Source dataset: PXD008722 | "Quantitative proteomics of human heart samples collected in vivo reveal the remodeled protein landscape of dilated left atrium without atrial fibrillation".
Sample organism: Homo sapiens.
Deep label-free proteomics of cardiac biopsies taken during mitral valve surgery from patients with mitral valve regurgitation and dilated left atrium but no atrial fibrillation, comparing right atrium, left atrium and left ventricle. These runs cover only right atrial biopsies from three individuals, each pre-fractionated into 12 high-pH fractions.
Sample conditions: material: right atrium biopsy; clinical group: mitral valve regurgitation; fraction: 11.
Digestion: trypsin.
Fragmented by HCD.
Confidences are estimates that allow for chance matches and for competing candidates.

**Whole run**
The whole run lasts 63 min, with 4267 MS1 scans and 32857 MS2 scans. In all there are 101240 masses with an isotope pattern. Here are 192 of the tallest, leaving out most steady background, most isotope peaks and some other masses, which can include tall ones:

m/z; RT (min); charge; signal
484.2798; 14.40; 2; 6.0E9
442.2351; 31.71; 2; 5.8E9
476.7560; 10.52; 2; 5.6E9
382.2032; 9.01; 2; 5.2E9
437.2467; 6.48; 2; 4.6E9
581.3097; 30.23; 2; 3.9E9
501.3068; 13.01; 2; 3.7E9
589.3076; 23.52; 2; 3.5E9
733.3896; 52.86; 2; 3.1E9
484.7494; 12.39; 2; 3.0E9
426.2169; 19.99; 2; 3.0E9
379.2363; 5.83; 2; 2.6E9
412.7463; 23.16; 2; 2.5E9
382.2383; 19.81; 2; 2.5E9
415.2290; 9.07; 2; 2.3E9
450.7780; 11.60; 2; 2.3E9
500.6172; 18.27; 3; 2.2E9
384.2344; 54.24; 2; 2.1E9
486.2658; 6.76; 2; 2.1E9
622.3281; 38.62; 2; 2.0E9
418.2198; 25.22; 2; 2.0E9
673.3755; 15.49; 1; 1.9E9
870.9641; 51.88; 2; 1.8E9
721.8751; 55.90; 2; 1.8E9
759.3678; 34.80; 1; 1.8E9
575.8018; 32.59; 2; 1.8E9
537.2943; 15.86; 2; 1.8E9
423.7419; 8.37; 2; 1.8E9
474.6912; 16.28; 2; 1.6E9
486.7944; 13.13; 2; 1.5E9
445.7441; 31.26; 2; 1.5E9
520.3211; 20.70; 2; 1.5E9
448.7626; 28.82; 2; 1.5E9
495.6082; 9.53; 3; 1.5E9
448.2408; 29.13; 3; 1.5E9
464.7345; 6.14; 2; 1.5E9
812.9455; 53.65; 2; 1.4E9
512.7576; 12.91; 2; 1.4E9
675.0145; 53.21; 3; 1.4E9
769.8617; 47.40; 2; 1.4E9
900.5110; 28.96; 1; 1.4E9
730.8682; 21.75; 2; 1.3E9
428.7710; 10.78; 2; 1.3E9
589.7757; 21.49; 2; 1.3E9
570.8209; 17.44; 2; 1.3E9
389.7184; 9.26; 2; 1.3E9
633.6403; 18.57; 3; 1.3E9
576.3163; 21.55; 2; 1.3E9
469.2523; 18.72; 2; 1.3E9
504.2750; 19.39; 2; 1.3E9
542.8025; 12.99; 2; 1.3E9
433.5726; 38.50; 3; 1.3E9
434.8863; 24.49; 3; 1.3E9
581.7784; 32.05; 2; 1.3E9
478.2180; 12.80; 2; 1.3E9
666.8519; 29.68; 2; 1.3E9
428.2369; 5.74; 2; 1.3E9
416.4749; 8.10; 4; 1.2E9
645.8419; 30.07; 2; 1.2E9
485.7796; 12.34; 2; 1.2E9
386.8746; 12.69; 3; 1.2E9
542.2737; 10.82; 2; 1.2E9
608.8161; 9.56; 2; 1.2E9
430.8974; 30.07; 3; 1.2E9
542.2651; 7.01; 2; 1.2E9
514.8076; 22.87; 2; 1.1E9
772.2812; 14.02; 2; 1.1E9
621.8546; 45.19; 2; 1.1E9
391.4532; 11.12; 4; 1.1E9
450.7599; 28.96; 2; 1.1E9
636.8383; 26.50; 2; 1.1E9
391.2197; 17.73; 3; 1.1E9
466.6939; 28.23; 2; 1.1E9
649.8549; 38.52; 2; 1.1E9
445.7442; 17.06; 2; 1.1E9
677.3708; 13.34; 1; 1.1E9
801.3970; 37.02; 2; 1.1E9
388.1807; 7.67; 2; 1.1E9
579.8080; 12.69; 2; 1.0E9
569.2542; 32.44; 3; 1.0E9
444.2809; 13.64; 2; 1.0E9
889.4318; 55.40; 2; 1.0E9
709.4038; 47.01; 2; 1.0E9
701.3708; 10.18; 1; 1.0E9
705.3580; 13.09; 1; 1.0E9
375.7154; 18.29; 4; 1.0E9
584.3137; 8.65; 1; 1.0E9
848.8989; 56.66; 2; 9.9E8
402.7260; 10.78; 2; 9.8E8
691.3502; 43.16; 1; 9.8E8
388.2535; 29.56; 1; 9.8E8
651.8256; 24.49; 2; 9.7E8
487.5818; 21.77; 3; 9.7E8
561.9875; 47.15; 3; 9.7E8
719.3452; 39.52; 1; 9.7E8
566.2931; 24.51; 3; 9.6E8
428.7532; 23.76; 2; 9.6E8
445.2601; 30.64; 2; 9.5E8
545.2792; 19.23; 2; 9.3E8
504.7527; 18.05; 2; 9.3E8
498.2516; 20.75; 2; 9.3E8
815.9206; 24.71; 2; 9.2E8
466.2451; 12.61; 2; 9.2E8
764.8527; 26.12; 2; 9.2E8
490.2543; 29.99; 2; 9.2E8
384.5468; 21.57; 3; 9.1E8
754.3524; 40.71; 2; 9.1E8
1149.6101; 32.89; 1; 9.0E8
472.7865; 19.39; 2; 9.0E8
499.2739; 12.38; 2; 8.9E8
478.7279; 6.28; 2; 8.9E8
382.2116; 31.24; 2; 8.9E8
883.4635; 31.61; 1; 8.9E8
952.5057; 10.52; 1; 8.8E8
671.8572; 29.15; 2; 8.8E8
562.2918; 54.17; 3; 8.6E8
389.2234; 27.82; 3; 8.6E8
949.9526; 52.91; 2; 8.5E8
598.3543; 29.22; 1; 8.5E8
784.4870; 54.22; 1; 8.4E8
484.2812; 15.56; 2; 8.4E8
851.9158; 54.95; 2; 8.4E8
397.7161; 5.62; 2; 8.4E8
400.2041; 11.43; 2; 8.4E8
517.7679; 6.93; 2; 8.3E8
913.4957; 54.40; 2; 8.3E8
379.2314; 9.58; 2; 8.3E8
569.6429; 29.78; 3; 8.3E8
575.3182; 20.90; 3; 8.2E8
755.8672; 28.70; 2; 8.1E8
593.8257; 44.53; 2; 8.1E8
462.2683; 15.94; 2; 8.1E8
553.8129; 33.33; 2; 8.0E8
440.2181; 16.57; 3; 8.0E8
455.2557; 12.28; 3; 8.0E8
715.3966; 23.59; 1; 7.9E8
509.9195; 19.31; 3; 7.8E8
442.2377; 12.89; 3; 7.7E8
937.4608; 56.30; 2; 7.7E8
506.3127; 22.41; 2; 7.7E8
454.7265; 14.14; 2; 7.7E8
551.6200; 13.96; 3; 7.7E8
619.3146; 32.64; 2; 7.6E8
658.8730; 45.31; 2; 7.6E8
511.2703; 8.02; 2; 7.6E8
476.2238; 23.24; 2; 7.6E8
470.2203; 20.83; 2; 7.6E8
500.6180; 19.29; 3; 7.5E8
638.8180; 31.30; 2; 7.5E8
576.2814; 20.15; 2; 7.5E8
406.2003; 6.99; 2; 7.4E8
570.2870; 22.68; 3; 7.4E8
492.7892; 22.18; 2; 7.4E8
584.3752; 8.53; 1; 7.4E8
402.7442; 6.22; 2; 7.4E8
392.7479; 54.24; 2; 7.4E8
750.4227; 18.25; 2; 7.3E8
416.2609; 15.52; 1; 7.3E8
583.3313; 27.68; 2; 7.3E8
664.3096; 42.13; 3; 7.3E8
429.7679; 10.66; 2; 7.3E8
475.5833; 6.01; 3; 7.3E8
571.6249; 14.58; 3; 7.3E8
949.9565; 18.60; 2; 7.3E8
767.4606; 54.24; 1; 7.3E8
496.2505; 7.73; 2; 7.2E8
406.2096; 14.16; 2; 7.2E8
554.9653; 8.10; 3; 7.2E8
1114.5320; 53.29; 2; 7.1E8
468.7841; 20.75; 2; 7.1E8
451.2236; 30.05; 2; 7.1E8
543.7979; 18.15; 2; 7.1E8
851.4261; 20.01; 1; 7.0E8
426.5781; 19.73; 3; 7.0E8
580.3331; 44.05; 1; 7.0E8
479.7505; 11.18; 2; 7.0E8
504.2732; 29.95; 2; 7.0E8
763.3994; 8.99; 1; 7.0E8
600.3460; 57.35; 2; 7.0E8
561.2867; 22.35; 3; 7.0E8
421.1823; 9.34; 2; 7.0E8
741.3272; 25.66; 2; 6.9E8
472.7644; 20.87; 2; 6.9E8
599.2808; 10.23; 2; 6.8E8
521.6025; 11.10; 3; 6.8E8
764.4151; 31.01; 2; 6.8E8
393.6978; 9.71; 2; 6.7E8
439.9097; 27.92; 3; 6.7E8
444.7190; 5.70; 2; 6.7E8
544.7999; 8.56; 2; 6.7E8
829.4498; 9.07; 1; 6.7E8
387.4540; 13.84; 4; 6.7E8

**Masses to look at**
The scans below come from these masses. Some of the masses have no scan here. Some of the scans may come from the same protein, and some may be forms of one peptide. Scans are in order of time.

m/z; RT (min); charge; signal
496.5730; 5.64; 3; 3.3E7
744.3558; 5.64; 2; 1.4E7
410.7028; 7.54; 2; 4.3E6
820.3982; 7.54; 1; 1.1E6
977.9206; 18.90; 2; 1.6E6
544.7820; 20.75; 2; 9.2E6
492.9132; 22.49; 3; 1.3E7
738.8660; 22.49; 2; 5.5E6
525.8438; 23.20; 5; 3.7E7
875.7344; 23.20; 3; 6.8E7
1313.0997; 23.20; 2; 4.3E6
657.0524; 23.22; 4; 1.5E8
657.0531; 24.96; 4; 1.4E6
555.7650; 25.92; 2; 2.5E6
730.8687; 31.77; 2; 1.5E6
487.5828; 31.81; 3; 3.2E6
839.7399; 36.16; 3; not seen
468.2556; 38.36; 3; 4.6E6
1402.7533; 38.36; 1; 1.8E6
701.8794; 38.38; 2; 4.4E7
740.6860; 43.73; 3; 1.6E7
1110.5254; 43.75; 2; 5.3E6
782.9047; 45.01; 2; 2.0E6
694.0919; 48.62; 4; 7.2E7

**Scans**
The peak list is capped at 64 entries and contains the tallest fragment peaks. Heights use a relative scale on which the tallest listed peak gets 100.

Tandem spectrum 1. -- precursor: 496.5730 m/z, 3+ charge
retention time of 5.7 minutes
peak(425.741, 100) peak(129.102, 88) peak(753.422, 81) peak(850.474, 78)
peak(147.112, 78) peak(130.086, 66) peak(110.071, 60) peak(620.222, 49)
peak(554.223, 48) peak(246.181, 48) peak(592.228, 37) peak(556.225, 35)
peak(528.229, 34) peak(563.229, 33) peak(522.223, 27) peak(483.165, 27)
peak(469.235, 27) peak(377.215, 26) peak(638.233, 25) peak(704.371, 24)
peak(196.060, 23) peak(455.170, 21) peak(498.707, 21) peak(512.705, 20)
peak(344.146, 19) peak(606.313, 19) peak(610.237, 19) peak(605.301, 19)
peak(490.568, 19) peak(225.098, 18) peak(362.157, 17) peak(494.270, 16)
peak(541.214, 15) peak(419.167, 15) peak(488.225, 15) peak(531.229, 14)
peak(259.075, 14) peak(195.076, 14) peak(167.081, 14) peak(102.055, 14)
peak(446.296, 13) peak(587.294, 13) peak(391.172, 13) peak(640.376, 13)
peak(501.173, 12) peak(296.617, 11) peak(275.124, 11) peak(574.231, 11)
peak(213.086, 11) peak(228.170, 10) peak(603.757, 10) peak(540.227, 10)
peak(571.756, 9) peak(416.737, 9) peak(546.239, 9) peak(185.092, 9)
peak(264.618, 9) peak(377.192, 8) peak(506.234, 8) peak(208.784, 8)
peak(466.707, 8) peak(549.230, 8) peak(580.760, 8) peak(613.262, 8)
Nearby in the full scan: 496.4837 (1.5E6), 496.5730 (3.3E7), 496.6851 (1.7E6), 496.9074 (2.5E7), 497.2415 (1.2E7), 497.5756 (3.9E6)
Fragment matches: y1 = 147.112, y2 = 246.181, y4 = 446.296, y6 = 640.376, y7 = 753.422, y7²⁺ = 377.215, y8 = 850.474, y8²⁺ = 425.741, y9²⁺ = 494.270, y11²⁺ = 606.313, b4 = 501.173, b5 = 638.233, y1-H2O = 129.102, y1-NH3 = 130.086, y2-H2O = 228.170, y8-H2O²⁺ = 416.737, b2-CH4SO = 213.086, b2-H2O = 259.075, b4-H2O = 483.165, b5-CH4SO = 574.231, b5-H2O = 620.222, b9-H2O²⁺ = 512.705, b10-H2O²⁺ = 563.229, a1 = 102.055, a5 = 610.237, p-H2O³⁺ = 490.568, int. SH = 225.098, int. HH = 275.124, int. SHH-H2O = 344.146, int. SHH = 362.157, int. PP(+15.99)GHT = 506.234, int. PP(+15.99)GHTV = 605.301, imm(H) = 110.071
Peptide candidates: {"EM(+15.99)SHHPP(+15.99)GHTVVK": 0.90}

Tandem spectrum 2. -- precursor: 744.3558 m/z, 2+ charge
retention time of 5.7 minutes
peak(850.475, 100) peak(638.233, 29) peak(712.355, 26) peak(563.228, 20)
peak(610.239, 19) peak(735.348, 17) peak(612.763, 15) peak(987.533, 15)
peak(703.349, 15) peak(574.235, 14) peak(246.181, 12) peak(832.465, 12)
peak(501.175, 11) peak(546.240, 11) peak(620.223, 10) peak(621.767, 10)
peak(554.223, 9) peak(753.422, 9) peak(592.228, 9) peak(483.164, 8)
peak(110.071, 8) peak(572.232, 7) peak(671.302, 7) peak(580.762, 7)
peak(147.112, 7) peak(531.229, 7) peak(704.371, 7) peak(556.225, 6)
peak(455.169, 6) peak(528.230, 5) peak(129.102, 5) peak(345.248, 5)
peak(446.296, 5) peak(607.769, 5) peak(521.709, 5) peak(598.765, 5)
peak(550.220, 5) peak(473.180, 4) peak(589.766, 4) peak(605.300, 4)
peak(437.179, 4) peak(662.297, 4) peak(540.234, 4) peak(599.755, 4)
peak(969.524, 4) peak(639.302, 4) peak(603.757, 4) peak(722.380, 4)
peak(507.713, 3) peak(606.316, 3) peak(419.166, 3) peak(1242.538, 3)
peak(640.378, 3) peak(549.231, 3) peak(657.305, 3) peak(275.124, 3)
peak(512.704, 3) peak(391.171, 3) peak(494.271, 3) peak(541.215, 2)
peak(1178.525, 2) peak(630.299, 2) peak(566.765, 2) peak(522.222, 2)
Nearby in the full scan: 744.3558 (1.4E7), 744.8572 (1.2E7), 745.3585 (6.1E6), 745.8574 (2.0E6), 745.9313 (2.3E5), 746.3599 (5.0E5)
The same neutral mass as scan 1, at another charge and at about the same time. Recurring here: scan 1's y1, y2, y4, y6, y7, y8, y9²⁺ and y11²⁺.
Fragment matches: y1 = 147.112, y2 = 246.181, y3 = 345.248, y4 = 446.296, y6 = 640.378, y7 = 753.422, y8 = 850.475, y9 = 987.533, y9²⁺ = 494.271, y11²⁺ = 606.316, b4 = 501.175, b5 = 638.233, b9²⁺ = 521.709, b10²⁺ = 572.232, b11 = 1242.538, b11²⁺ = 621.767, b12²⁺ = 671.302, y1-H2O = 129.102, y8-H2O = 832.465, y9-H2O = 969.524, b4-CH4SO = 437.179, b4-H2O = 483.164, b5-CH4SO = 574.235, b5-H2O = 620.223, b9-H2O²⁺ = 512.704, b10-H2O²⁺ = 563.228, b11-CH4SO = 1178.525, b11-H2O²⁺ = 612.763, b12-H2O²⁺ = 662.297, a4 = 473.180, a5 = 610.239, p-CH4SO²⁺ = 712.355, p-H2O²⁺ = 735.348, int. HH = 275.124, int. PP(+15.99)GHTV = 605.300, imm(H) = 110.071
Peptide candidates: {"EM(+15.99)SHHPP(+15.99)GHTVVK": 0.90}

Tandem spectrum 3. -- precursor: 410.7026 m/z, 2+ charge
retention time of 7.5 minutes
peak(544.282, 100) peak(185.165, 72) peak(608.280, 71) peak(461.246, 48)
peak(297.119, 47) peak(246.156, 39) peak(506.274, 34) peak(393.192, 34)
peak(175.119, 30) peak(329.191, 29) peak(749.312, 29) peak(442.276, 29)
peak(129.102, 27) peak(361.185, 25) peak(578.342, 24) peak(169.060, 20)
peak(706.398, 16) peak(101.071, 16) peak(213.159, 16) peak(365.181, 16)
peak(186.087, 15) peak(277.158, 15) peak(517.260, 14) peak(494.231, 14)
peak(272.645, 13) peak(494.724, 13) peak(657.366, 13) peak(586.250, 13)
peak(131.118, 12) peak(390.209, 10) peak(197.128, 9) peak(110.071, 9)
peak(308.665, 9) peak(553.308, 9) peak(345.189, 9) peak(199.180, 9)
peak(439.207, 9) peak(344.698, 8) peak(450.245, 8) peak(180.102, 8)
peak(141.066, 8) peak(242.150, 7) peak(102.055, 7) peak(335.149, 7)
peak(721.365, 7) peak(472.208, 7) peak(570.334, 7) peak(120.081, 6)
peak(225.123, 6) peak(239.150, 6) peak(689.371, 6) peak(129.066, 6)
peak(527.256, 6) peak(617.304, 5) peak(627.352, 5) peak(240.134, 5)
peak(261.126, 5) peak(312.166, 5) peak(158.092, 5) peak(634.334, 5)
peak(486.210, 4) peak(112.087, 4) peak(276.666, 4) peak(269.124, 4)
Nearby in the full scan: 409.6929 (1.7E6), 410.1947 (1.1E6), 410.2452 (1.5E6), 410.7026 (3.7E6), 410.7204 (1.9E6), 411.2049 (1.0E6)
Fragment matches: y1 = 175.119, y2 = 246.156, y3 = 393.192, y4 = 506.274, y5 = 634.334, y1-NH3 = 158.092, y3-CH4SO = 329.191, y4-CH4SO = 442.276, y5-CH4SO = 570.334, y5-NH3 = 617.304, y6-CH4SO = 627.352, b2-H2O = 169.060, b3-H2O = 297.119, a1 = 102.055, imm(Q) = 101.071, imm(R-NH3) = 112.087
Peptide candidates: {"EGQLM(+15.99)AR": 0.99}

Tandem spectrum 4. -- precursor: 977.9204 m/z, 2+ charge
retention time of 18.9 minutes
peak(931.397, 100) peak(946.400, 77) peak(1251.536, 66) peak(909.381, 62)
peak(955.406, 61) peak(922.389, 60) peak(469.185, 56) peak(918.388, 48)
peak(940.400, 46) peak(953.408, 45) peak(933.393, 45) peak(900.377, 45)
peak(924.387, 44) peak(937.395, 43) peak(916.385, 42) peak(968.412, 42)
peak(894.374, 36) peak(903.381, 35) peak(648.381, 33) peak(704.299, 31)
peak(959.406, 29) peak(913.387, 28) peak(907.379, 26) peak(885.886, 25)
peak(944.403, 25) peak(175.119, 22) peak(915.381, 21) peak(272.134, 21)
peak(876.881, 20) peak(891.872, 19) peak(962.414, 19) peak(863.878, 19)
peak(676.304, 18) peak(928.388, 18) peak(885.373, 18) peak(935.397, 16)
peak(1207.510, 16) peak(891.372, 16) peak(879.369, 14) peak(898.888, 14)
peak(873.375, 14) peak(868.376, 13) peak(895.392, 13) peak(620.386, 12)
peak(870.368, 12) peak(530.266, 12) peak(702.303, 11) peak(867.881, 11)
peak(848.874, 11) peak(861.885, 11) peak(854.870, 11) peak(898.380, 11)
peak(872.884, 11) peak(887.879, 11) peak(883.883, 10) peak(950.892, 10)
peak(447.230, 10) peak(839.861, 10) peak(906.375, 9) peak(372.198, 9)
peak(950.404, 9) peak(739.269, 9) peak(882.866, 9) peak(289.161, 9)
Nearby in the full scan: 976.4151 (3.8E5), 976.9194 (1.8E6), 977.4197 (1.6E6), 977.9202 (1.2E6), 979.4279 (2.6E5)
Fragment matches: no assignments
Peptide candidates: unassigned

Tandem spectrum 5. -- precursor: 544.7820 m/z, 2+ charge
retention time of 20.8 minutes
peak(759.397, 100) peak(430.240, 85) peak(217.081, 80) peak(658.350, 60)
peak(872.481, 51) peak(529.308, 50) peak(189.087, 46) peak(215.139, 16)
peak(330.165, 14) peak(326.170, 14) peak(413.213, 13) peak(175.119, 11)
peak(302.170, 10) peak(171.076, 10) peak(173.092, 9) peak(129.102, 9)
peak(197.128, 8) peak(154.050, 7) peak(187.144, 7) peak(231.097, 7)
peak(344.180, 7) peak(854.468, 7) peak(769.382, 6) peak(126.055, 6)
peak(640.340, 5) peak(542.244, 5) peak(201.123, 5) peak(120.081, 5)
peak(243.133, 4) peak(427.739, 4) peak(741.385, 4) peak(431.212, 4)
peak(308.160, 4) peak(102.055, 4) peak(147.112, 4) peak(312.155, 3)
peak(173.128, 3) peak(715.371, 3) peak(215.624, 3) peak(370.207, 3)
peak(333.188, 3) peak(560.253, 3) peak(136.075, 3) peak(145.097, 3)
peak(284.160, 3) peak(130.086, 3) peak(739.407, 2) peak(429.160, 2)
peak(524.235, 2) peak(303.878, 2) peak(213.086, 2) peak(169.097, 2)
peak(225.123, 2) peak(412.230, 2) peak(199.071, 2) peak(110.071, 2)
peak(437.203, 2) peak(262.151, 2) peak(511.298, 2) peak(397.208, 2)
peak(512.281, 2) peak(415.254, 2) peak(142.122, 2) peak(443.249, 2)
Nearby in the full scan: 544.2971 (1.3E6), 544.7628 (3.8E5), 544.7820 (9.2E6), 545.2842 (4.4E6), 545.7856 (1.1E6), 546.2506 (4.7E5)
Fragment matches: y1 = 175.119, y2 = 262.151, y3 = 333.188, y4 = 430.240, y5 = 529.308, y6 = 658.350, y7 = 759.397, y8 = 872.481, b2 = 217.081, b3 = 330.165, b4 = 431.212, b5 = 560.253, y4-H2O = 412.230, y4-NH3 = 413.213, y5-H2O = 511.298, y5-NH3 = 512.281, y6-H2O = 640.340, y7-H2O = 741.385, y8-H2O = 854.468, y8-H2O²⁺ = 427.739, b2-H2O = 199.071, b3-H2O = 312.155, b5-H2O = 542.244, a2 = 189.087, a3 = 302.170, int. PA = 169.097, int. LT-CO = 187.144, int. VP = 197.128, int. TE-H2O = 213.086, int. LT = 215.139, int. EL-H2O = 225.123, int. TE = 231.097, int. EL = 243.133, int. EVP-H2O = 308.160, int. EVP = 326.170, int. ELT = 344.180, int. EVPA = 397.208, int. LTEV = 443.249, imm(E) = 102.055
Peptide candidates: {"SELTEVPASR": 0.99}

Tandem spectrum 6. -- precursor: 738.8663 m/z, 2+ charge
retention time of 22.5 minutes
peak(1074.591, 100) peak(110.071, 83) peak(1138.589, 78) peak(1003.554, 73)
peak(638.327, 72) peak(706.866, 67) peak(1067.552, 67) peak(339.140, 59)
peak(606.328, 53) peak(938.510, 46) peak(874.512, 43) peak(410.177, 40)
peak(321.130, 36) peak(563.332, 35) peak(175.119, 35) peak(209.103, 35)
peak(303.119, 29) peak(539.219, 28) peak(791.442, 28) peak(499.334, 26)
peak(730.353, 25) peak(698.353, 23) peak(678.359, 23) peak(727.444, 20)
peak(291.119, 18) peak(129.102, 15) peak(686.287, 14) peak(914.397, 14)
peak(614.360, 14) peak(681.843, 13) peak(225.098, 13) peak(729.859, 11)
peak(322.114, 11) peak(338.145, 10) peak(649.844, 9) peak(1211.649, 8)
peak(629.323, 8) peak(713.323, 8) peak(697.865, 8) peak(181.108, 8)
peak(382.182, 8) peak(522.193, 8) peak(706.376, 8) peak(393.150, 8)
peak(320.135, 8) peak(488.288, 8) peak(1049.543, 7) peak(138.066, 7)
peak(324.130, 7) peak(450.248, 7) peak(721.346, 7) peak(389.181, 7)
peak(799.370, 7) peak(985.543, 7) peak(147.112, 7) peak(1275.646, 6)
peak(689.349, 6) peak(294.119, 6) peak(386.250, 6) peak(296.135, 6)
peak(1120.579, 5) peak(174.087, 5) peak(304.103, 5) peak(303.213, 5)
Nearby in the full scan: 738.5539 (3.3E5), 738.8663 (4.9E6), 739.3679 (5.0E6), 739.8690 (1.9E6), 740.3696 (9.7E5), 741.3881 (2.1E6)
Fragment matches: y1 = 175.119, y2 = 303.213, y3 = 450.248, y4 = 563.332, y5 = 678.359, y6 = 791.442, y7 = 938.510, y8 = 1067.552, y9 = 1138.589, y10 = 1275.646, y10²⁺ = 638.327, y11²⁺ = 681.843, b3 = 339.140, b4 = 410.177, b5 = 539.219, b6 = 686.287, b7 = 799.370, b8 = 914.397, y3-CH4SO = 386.250, y4-CH4SO = 499.334, y5-CH4SO = 614.360, y6-CH4SO = 727.444, y7-CH4SO = 874.512, y8-CH4SO = 1003.554, y8-H2O = 1049.543, y9-CH4SO = 1074.591, y9-H2O = 1120.579, y10-CH4SO = 1211.649, y10-CH4SO²⁺ = 606.328, y10-H2O²⁺ = 629.323, y11-CH4SO²⁺ = 649.844, b3-H2O = 321.130, b3-NH3 = 322.114, b4-NH3 = 393.150, b5-NH3 = 522.193, a2 = 174.087, a4 = 382.182, p-CH4SO²⁺ = 706.866, p-H2O²⁺ = 729.859, p-NH3²⁺ = 730.353, int. HA-CO = 181.108, int. HA = 209.103, int. SH = 225.098, int. SHA = 296.135, int. HAE-H2O = 320.135, int. HAE = 338.145, imm(H) = 110.071
Peptide candidates: {"NSHAEFLDIM(+15.99)KR": 0.99}

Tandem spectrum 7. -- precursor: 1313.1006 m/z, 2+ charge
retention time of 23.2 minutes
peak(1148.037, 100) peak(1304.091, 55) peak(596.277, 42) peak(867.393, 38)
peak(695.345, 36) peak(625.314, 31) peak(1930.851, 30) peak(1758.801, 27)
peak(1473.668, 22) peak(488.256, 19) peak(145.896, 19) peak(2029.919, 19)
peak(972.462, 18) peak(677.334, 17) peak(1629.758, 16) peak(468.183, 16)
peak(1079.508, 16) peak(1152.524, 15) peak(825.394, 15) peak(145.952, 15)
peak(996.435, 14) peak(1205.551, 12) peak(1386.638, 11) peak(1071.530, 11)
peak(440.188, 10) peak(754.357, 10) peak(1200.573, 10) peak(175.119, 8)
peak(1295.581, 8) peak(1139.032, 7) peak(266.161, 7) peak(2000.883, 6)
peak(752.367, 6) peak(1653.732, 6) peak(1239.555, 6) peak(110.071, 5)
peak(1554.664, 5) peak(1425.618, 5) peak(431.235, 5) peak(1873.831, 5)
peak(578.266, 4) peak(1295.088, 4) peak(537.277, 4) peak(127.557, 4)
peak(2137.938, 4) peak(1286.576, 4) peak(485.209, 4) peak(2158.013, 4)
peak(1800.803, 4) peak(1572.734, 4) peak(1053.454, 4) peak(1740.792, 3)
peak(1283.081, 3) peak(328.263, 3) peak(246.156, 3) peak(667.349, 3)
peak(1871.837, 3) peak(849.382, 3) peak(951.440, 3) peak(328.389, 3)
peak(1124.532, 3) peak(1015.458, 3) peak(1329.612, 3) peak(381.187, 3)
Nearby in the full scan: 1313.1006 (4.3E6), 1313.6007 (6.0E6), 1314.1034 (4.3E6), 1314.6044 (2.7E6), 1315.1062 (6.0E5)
Fragment matches: y1 = 175.119, y2 = 246.156, y4 = 431.235, y5 = 488.256, y6 = 625.314, y7 = 754.357, y8 = 825.394, y9 = 972.462, y10 = 1071.530, y11 = 1200.573, y12 = 1329.612, y13 = 1386.638, y14 = 1473.668, y15 = 1572.734, y16 = 1629.758, y17 = 1758.801, y18 = 1873.831, y19 = 1930.851, y20 = 2029.919, y20²⁺ = 1015.458, y21 = 2158.013, y21²⁺ = 1079.508, y22²⁺ = 1148.037, y23²⁺ = 1205.551, b4 = 468.183, b5 = 596.277, b6 = 695.345, b7 = 752.367, b8 = 867.393, b9 = 996.435, b10 = 1053.454, b11 = 1152.524, b12 = 1239.555, b14 = 1425.618, b15 = 1554.664, b16 = 1653.732, b17 = 1800.803, b18 = 1871.837, b19 = 2000.883, b20 = 2137.938, y17-H2O = 1740.792, y22-H2O²⁺ = 1139.032, b5-H2O = 578.266, b6-H2O = 677.334, b8-H2O = 849.382, a4 = 440.188, a6 = 667.349, a11 = 1124.532, p-H2O²⁺ = 1304.091, int. HK = 266.161, int. DHK = 381.187, imm(H) = 110.071
Peptide candidates: {"SQDHKVGDEGVSGEEVFAEHGGQAR": 0.99}

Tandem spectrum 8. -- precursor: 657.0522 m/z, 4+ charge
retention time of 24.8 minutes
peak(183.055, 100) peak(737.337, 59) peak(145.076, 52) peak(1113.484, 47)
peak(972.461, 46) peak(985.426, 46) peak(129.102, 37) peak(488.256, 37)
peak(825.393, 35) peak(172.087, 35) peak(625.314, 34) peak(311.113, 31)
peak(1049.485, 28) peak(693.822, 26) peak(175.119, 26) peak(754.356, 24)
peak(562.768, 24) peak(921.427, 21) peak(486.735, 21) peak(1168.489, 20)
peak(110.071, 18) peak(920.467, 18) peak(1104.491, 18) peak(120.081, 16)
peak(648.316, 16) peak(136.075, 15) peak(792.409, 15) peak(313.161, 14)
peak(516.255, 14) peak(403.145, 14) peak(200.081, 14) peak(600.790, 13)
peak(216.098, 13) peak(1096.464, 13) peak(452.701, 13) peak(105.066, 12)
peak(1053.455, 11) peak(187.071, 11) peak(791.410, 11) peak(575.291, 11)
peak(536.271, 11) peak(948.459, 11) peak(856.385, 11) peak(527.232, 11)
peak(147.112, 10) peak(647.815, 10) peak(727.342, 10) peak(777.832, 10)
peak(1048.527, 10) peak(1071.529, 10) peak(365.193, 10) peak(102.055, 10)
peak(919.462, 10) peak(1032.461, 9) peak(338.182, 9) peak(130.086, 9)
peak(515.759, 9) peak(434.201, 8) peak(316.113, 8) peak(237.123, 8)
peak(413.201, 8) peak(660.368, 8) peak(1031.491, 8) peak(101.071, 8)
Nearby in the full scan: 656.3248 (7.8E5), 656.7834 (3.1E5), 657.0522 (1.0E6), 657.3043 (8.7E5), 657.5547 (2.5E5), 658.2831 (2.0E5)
The same neutral mass as scan 7, at another charge, but 2 min later. The peaks in common include that scan's b10, y1, y5, y6, y7, y8, y9 and y10.
Fragment matches: y1 = 175.119, y5 = 488.256, y6 = 625.314, y6²⁺ = 313.161, y7 = 754.356, y8 = 825.393, y8²⁺ = 413.201, y9 = 972.461, y9²⁺ = 486.735, y10 = 1071.529, y10²⁺ = 536.271, y11²⁺ = 600.790, y13²⁺ = 693.822, y14²⁺ = 737.337, b2 = 216.098, b8²⁺ = 434.201, b10 = 1053.455, b10²⁺ = 527.232, b15²⁺ = 777.832, int. GEE = 316.113, int. SGEE = 403.145, imm(Q) = 101.071, imm(E) = 102.055, imm(H) = 110.071, imm(F) = 120.081
Peptide candidates: {"SQDHKVGDEGVSGEEVFAEHGGQAR": 0.99}

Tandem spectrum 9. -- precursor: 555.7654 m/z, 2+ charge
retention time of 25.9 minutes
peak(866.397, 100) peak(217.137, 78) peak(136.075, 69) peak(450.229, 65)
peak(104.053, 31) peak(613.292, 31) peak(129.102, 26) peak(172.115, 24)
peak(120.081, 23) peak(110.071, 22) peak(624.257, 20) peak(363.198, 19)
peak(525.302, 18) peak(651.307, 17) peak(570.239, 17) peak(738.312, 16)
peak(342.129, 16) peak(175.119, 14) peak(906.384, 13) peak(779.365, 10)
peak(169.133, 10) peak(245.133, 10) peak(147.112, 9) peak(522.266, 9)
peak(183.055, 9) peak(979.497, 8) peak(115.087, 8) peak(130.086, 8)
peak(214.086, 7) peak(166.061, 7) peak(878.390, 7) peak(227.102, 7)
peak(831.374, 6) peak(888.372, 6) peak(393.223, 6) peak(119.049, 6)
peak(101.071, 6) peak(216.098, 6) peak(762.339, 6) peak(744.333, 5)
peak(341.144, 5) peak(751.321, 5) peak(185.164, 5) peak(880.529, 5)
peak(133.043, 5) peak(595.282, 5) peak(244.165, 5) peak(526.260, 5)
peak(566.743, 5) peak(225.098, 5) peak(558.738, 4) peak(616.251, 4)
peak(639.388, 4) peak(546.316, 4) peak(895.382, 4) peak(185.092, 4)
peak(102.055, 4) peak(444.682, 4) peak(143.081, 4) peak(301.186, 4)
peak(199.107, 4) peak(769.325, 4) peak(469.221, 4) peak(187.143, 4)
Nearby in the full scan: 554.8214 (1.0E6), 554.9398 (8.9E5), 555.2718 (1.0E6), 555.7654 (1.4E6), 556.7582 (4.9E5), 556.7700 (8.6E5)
Fragment matches: y1 = 175.119, y3 = 393.223, y4 = 522.266, y5 = 651.307, y6 = 779.365, y7 = 866.397, b2 = 245.133, y6-NH3 = 762.339, a2 = 217.137, imm(Q) = 101.071, imm(E) = 102.055, imm(M) = 104.053, imm(F) = 120.081
Peptide candidates: {"MISQEEFAR": 0.99}
Another precursor seems to contribute: LMDHGQSHPEDIDMYSTRS (4+, m/z 555.49): y3 = 363.198, y4 = 450.229, y5 = 613.292, y6 = 744.333, b7 = 769.325, b8 = 906.384

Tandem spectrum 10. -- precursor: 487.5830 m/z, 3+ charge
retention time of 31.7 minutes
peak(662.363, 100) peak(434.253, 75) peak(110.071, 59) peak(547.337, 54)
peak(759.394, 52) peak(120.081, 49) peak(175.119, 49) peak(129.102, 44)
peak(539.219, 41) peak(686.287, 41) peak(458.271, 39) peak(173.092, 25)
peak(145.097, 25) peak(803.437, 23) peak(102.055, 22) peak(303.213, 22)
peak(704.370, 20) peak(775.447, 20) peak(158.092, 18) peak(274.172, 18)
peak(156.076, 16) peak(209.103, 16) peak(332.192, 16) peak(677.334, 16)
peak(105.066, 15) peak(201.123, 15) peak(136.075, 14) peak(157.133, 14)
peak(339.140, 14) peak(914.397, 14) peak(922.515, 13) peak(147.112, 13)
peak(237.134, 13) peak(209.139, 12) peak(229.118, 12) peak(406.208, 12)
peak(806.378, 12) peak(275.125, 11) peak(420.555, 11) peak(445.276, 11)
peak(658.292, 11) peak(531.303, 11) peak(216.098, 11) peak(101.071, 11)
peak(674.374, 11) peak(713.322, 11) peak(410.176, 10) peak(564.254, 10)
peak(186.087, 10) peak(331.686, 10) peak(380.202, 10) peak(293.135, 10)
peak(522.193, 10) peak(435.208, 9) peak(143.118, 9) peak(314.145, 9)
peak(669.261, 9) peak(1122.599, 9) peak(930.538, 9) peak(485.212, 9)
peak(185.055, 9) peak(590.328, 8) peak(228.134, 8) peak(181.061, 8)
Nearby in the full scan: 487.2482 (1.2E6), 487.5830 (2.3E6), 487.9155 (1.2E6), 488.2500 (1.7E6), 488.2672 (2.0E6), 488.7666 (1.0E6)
Relative to scan 6, the neutral mass is about 15.99 Da lighter. Recurring here: that scan's b3, b4, b5, b6, b8, y1 and y2. Moved by the same mass: that scan's y3 to 434.253, y4 to 547.337, y5 to 662.363, y6 to 775.447, y7 to 922.515.
Fragment matches: y1 = 175.119, y2 = 303.213, y3 = 434.253, y4 = 547.337, y4²⁺ = 274.172, y5 = 662.363, y5²⁺ = 331.686, y6 = 775.447, y7 = 922.515, y9 = 1122.599, y10³⁺ = 420.555, b3 = 339.140, b4 = 410.176, b5 = 539.219, b6 = 686.287, b8 = 914.397, y1-NH3 = 158.092, b2-NH3 = 185.055, b5-NH3 = 522.193, b6-NH3 = 669.261, a6 = 658.292, int. LD-CO = 201.123, int. HA = 209.103, int. LD = 229.118, int. HAEF = 485.212, imm(E) = 102.055, imm(H) = 110.071, imm(F) = 120.081
Peptide candidates: {"NSHAEFLDIMKR": 0.99}

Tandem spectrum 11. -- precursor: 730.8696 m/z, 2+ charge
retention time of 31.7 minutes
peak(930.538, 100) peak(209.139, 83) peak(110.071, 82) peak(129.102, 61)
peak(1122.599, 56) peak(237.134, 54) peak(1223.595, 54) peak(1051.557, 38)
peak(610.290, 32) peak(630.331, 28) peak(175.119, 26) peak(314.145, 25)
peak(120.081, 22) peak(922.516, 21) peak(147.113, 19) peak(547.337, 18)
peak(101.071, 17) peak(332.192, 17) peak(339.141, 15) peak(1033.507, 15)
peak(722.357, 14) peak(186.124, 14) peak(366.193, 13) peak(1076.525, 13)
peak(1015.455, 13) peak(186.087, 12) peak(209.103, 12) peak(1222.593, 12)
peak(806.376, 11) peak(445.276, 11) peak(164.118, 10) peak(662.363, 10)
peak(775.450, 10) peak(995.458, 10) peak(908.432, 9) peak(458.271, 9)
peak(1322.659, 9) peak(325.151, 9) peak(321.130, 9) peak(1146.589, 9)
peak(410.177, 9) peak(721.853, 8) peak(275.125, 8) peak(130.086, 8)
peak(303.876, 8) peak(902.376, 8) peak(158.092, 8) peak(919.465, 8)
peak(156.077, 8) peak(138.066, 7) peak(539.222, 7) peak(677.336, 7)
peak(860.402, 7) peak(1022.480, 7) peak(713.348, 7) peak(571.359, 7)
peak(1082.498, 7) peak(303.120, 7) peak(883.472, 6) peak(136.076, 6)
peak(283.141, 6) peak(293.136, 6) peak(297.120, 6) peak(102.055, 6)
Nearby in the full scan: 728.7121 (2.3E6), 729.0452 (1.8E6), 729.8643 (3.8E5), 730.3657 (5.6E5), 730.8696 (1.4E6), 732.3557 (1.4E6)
Same neutral mass as scan 10, at another charge and at about the same time. Recurring here: that scan's b4, b5, y1, y4, y5, y6, y7 and y9.
Fragment matches: y1 = 175.119, y4 = 547.337, y5 = 662.363, y6 = 775.450, y7 = 922.516, y8 = 1051.557, y9 = 1122.599, y10²⁺ = 630.331, b3 = 339.141, b4 = 410.177, b5 = 539.222, y1-NH3 = 158.092, b3-H2O = 321.130, p-NH3²⁺ = 722.357, imm(E) = 102.055, imm(H) = 110.071, imm(F) = 120.081
Peptide candidates: {"NSHAEFLDIMKR": 0.99}

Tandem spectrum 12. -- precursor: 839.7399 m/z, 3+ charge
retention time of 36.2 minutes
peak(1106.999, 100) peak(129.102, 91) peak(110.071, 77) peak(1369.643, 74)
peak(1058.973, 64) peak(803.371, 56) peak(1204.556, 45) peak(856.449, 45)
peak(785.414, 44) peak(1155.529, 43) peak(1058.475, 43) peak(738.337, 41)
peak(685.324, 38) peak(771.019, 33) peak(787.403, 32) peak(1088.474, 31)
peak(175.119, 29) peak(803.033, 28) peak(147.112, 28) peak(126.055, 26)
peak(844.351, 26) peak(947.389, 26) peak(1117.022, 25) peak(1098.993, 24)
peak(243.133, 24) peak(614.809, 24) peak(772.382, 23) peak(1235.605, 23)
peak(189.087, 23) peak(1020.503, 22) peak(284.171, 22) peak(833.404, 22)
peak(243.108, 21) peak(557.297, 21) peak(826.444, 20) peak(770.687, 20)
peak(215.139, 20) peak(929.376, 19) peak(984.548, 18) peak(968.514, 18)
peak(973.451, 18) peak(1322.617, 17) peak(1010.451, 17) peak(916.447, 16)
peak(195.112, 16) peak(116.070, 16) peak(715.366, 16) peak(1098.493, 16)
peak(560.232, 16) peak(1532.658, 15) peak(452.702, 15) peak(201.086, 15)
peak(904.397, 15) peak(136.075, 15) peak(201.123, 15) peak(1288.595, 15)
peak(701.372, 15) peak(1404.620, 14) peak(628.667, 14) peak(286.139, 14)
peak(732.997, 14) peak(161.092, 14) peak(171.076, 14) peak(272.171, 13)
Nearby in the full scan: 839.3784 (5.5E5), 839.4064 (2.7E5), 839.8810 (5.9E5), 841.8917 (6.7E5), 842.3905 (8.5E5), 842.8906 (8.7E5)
Fragment matches: y1 = 147.112, y2 = 284.171, y5 = 715.366, y7 = 973.451, y8 = 1088.474, y10 = 1288.595, y12 = 1532.658, b7 = 785.414, b8 = 856.449, b9 = 984.548, b10²⁺ = 557.297, b11²⁺ = 614.809, b14²⁺ = 772.382, b19²⁺ = 1117.022, y1-H2O = 129.102, p-H2O³⁺ = 833.404, imm(H) = 110.071
Peptide candidates: {"IRLSEGEAKEDSLDEEFFHHK with an M+1 precursor": 0.99}

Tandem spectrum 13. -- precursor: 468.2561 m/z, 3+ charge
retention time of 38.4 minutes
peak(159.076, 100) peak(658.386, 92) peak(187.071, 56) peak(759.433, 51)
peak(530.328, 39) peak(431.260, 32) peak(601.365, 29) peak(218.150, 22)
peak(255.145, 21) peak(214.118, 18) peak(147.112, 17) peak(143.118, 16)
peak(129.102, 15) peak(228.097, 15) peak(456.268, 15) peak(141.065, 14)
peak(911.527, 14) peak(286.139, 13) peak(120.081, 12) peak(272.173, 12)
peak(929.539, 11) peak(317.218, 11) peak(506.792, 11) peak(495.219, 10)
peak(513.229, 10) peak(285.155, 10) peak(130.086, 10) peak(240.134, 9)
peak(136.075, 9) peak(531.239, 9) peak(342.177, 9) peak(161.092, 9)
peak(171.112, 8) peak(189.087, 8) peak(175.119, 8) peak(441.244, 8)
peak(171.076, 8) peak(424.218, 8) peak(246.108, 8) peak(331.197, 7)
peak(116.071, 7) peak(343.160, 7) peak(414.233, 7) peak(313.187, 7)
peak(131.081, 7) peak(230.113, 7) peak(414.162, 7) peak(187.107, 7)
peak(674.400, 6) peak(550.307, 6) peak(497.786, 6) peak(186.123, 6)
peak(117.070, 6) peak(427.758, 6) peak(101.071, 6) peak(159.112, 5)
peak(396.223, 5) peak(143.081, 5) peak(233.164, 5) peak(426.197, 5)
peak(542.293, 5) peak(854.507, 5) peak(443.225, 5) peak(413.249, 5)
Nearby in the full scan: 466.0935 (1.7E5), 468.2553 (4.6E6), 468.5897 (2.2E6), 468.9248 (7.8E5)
Fragment matches: y1 = 147.112, y2 = 218.150, y3 = 317.218, y3²⁺ = 159.112, y4 = 431.260, y5 = 530.328, y6 = 601.365, y7 = 658.386, y8 = 759.433, y10 = 929.539, b2 = 187.071, b3 = 286.139, b6 = 531.239, y1-H2O = 129.102, y1-NH3 = 130.086, y4-H2O = 413.249, y4-NH3 = 414.233, y9-H2O = 854.507, y9-H2O²⁺ = 427.758, y10-H2O = 911.527, y10-H2O²⁺ = 456.268, y11-H2O²⁺ = 506.792, y12-H2O²⁺ = 550.307, b6-H2O = 513.229, a2 = 159.076, int. AV-CO = 143.118, int. ST-CO = 161.092, int. ST-H2O = 171.076, int. AV = 171.112, int. VN-CO = 186.123, int. VS = 187.107, int. ST = 189.087, int. VN = 214.118, int. STG-H2O = 228.097, int. TGA = 230.113, int. STG = 246.108, int. AVN = 285.155, int. VNV = 313.187, int. GAVN = 342.177
Peptide candidates: {"DAVSTGLTGAVNVAK": 0.99}

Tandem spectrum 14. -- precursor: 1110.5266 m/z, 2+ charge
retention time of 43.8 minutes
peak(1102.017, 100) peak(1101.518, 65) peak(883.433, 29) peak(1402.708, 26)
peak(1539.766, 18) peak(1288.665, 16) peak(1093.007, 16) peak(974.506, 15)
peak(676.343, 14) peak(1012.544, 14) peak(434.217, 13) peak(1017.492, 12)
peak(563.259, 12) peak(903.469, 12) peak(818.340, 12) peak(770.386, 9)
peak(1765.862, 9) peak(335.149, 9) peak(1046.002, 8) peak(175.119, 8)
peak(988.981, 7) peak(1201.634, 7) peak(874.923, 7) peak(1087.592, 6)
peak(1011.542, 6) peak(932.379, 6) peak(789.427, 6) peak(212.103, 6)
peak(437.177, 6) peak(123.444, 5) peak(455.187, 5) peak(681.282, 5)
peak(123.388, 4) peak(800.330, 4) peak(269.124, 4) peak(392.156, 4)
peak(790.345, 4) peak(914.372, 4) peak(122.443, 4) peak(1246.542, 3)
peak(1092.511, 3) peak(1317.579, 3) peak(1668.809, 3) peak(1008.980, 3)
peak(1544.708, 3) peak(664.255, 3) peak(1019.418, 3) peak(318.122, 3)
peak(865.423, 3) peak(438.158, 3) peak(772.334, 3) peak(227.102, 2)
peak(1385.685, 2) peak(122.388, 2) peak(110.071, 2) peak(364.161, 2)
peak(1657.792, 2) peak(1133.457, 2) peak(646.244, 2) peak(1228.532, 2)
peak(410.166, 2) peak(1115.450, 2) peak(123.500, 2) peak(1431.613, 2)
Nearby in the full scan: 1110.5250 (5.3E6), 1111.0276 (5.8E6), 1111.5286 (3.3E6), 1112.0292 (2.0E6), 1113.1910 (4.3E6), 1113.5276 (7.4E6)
Fragment matches: y1 = 175.119, y2 = 335.149, y3 = 434.217, y4 = 563.259, y5 = 676.343, y6 = 789.427, y7 = 903.469, y8 = 974.506, y9 = 1087.592, y10 = 1201.634, y11 = 1288.665, y12 = 1402.708, y13 = 1539.766, y13²⁺ = 770.386, y14 = 1668.809, y15 = 1765.862, y15²⁺ = 883.433, y17²⁺ = 988.981, y18²⁺ = 1017.492, y19²⁺ = 1046.002, b5 = 455.187, b7 = 681.282, b8 = 818.340, b9 = 932.379, b10 = 1019.418, b11 = 1133.457, b12 = 1246.542, b13 = 1317.579, b14 = 1431.613, b15 = 1544.708, b16 = 1657.792, y2-NH3 = 318.122, y12-NH3 = 1385.685, y15-NH3²⁺ = 874.923, y18-NH3²⁺ = 1008.980, b5-H2O = 437.177, b5-NH3 = 438.158, b7-NH3 = 664.255, b8-H2O = 800.330, b9-H2O = 914.372, b11-H2O = 1115.450, b12-H2O = 1228.532, a8 = 790.345, p-H2O²⁺ = 1101.518, p-NH3²⁺ = 1102.017, int. PN = 212.103, int. PE = 227.102, int. GPN = 269.124, int. PEH = 364.161, imm(H) = 110.071
Peptide candidates: {"EGGPNPEHNSNLANILEVC(+57.02)R": 0.99}

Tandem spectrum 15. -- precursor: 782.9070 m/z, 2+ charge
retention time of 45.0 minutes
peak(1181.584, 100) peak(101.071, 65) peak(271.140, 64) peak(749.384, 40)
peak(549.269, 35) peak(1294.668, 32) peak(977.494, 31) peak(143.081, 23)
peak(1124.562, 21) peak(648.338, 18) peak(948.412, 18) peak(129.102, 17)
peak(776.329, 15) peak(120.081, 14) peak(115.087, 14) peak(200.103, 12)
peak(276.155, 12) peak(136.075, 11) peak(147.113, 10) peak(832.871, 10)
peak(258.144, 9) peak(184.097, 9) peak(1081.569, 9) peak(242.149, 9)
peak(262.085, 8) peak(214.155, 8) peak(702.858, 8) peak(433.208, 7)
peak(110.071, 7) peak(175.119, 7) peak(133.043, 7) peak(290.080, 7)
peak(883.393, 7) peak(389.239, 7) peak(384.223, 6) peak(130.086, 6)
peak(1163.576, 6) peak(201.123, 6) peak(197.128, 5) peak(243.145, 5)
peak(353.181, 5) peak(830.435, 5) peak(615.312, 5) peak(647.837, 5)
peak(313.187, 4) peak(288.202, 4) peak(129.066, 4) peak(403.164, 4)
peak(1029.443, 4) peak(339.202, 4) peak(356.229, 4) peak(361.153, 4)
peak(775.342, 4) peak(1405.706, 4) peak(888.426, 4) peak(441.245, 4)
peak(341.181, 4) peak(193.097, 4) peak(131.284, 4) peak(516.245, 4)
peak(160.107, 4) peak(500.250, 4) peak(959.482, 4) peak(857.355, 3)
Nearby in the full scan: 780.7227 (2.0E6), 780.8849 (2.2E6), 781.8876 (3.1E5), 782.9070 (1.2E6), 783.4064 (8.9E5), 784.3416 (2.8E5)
Fragment matches: y1 = 147.113, y2 = 276.155, y3 = 389.239, y4 = 549.269, y5 = 648.338, y6 = 749.384, y7 = 977.494, y8 = 1124.562, y9 = 1181.584, y10 = 1294.668, y10²⁺ = 647.837, b2 = 143.081, b3 = 271.140, b4 = 384.223, b5 = 441.245, y1-H2O = 129.102, y1-NH3 = 130.086, y2-H2O = 258.144, y7-H2O = 959.482, y9-H2O = 1163.576, y11-NH3 = 1405.706, y11-H2O²⁺ = 702.858, a2 = 115.087, a3 = 243.145, a4 = 356.229, int. AQ = 200.103, int. TV = 201.123, int. QL-CO = 214.155, int. QL = 242.149, int. AQL = 313.187, int. TVC(+57.02) = 361.153, int. C(+57.02)IE = 403.164, int. GFK(+100.02) = 433.208, imm(Q) = 101.071, imm(F) = 120.081, imm(C(cam)) = 133.043
Peptide candidates: {"AAQLGFK(+100.02)TVC(+57.02)IEK": 0.90}

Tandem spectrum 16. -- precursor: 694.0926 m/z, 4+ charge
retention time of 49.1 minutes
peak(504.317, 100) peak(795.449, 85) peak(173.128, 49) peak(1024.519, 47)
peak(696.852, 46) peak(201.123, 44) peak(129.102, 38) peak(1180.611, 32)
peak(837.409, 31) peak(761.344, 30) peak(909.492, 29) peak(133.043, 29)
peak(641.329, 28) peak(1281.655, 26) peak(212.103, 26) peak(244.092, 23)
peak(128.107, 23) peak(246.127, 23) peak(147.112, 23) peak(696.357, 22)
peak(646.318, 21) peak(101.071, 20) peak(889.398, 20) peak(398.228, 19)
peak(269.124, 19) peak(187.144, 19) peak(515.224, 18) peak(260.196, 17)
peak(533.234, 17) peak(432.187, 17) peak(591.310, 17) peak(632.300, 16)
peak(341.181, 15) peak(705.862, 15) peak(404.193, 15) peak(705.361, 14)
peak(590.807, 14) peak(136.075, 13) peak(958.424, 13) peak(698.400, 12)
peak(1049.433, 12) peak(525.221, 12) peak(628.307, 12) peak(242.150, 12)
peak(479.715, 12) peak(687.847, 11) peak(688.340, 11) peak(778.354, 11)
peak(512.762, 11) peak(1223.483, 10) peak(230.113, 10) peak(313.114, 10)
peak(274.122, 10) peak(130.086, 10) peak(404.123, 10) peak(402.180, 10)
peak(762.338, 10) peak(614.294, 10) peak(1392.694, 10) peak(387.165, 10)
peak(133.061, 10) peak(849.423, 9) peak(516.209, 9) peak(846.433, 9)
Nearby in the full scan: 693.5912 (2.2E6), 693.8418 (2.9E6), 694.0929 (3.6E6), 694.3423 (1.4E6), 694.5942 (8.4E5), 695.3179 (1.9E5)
Fragment matches: no assignments
Peptide candidates: no reliable match
Some peaks fit a peptide that may have been co-isolated: VTPNGYTLDQC(+57.02)IQTGVDNPGHPFIK (4+, m/z 693.59): y1 = 147.112, b2 = 201.123, y2 = 260.196, y4 = 504.317, b6 = 632.300, y6 = 698.400, y7 = 795.449, b8 = 846.433, y8 = 909.492, y9 = 1024.519, y11 = 1180.611, y12 = 1281.655

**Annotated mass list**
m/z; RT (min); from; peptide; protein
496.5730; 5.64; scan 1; EM(+15.99)SHHPP(+15.99)GHTVVK; HRC
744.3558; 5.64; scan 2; EM(+15.99)SHHPP(+15.99)GHTVVK; HRC
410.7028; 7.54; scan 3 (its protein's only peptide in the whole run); EGQLM(+15.99)AR; POGLUT3 (rests on one peptide)
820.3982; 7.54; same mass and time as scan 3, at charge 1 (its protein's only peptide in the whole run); EGQLM(+15.99)AR; POGLUT3 (rests on one peptide)
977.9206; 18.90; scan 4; no label; -
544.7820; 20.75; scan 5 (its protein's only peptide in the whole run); SELTEVPASR; MYOC (rests on one peptide)
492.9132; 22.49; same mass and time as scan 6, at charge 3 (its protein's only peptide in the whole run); NSHAEFLDIM(+15.99)KR; TATDN1 (rests on one peptide)
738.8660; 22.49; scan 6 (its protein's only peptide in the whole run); NSHAEFLDIM(+15.99)KR; TATDN1 (rests on one peptide)
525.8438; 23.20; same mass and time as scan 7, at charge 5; SQDHKVGDEGVSGEEVFAEHGGQAR; HRC
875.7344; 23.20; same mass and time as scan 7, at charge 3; SQDHKVGDEGVSGEEVFAEHGGQAR; HRC
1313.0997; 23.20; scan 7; SQDHKVGDEGVSGEEVFAEHGGQAR; HRC
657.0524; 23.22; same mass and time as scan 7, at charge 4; SQDHKVGDEGVSGEEVFAEHGGQAR; HRC
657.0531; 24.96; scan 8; SQDHKVGDEGVSGEEVFAEHGGQAR; HRC
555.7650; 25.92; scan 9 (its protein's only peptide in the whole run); MISQEEFAR; LPCAT4 (rests on one peptide)
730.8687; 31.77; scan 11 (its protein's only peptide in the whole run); NSHAEFLDIMKR; TATDN1 (rests on one peptide)
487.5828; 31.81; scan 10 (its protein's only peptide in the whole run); NSHAEFLDIMKR; TATDN1 (rests on one peptide)
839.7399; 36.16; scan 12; IRLSEGEAKEDSLDEEFFHHK with an M+1 precursor; MIA3
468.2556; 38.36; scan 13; DAVSTGLTGAVNVAK; PLIN4
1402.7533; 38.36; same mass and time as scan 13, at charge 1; DAVSTGLTGAVNVAK; PLIN4
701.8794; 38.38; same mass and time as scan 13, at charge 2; DAVSTGLTGAVNVAK; PLIN4
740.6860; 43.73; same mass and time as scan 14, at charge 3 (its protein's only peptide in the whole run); EGGPNPEHNSNLANILEVC(+57.02)R; TACO1 (rests on one peptide)
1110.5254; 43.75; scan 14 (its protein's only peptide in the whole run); EGGPNPEHNSNLANILEVC(+57.02)R; TACO1 (rests on one peptide)
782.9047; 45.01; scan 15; AAQLGFK(+100.02)TVC(+57.02)IEK; DLD
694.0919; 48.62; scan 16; no label; -

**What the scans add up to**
- Scans 1, 2, 7 and 8: 2 peptides of Sarcoplasmic reticulum histidine-rich calcium-binding protein (HRC, P23327). These scans cover residues 108-132 and 460-472 of its 699 residues.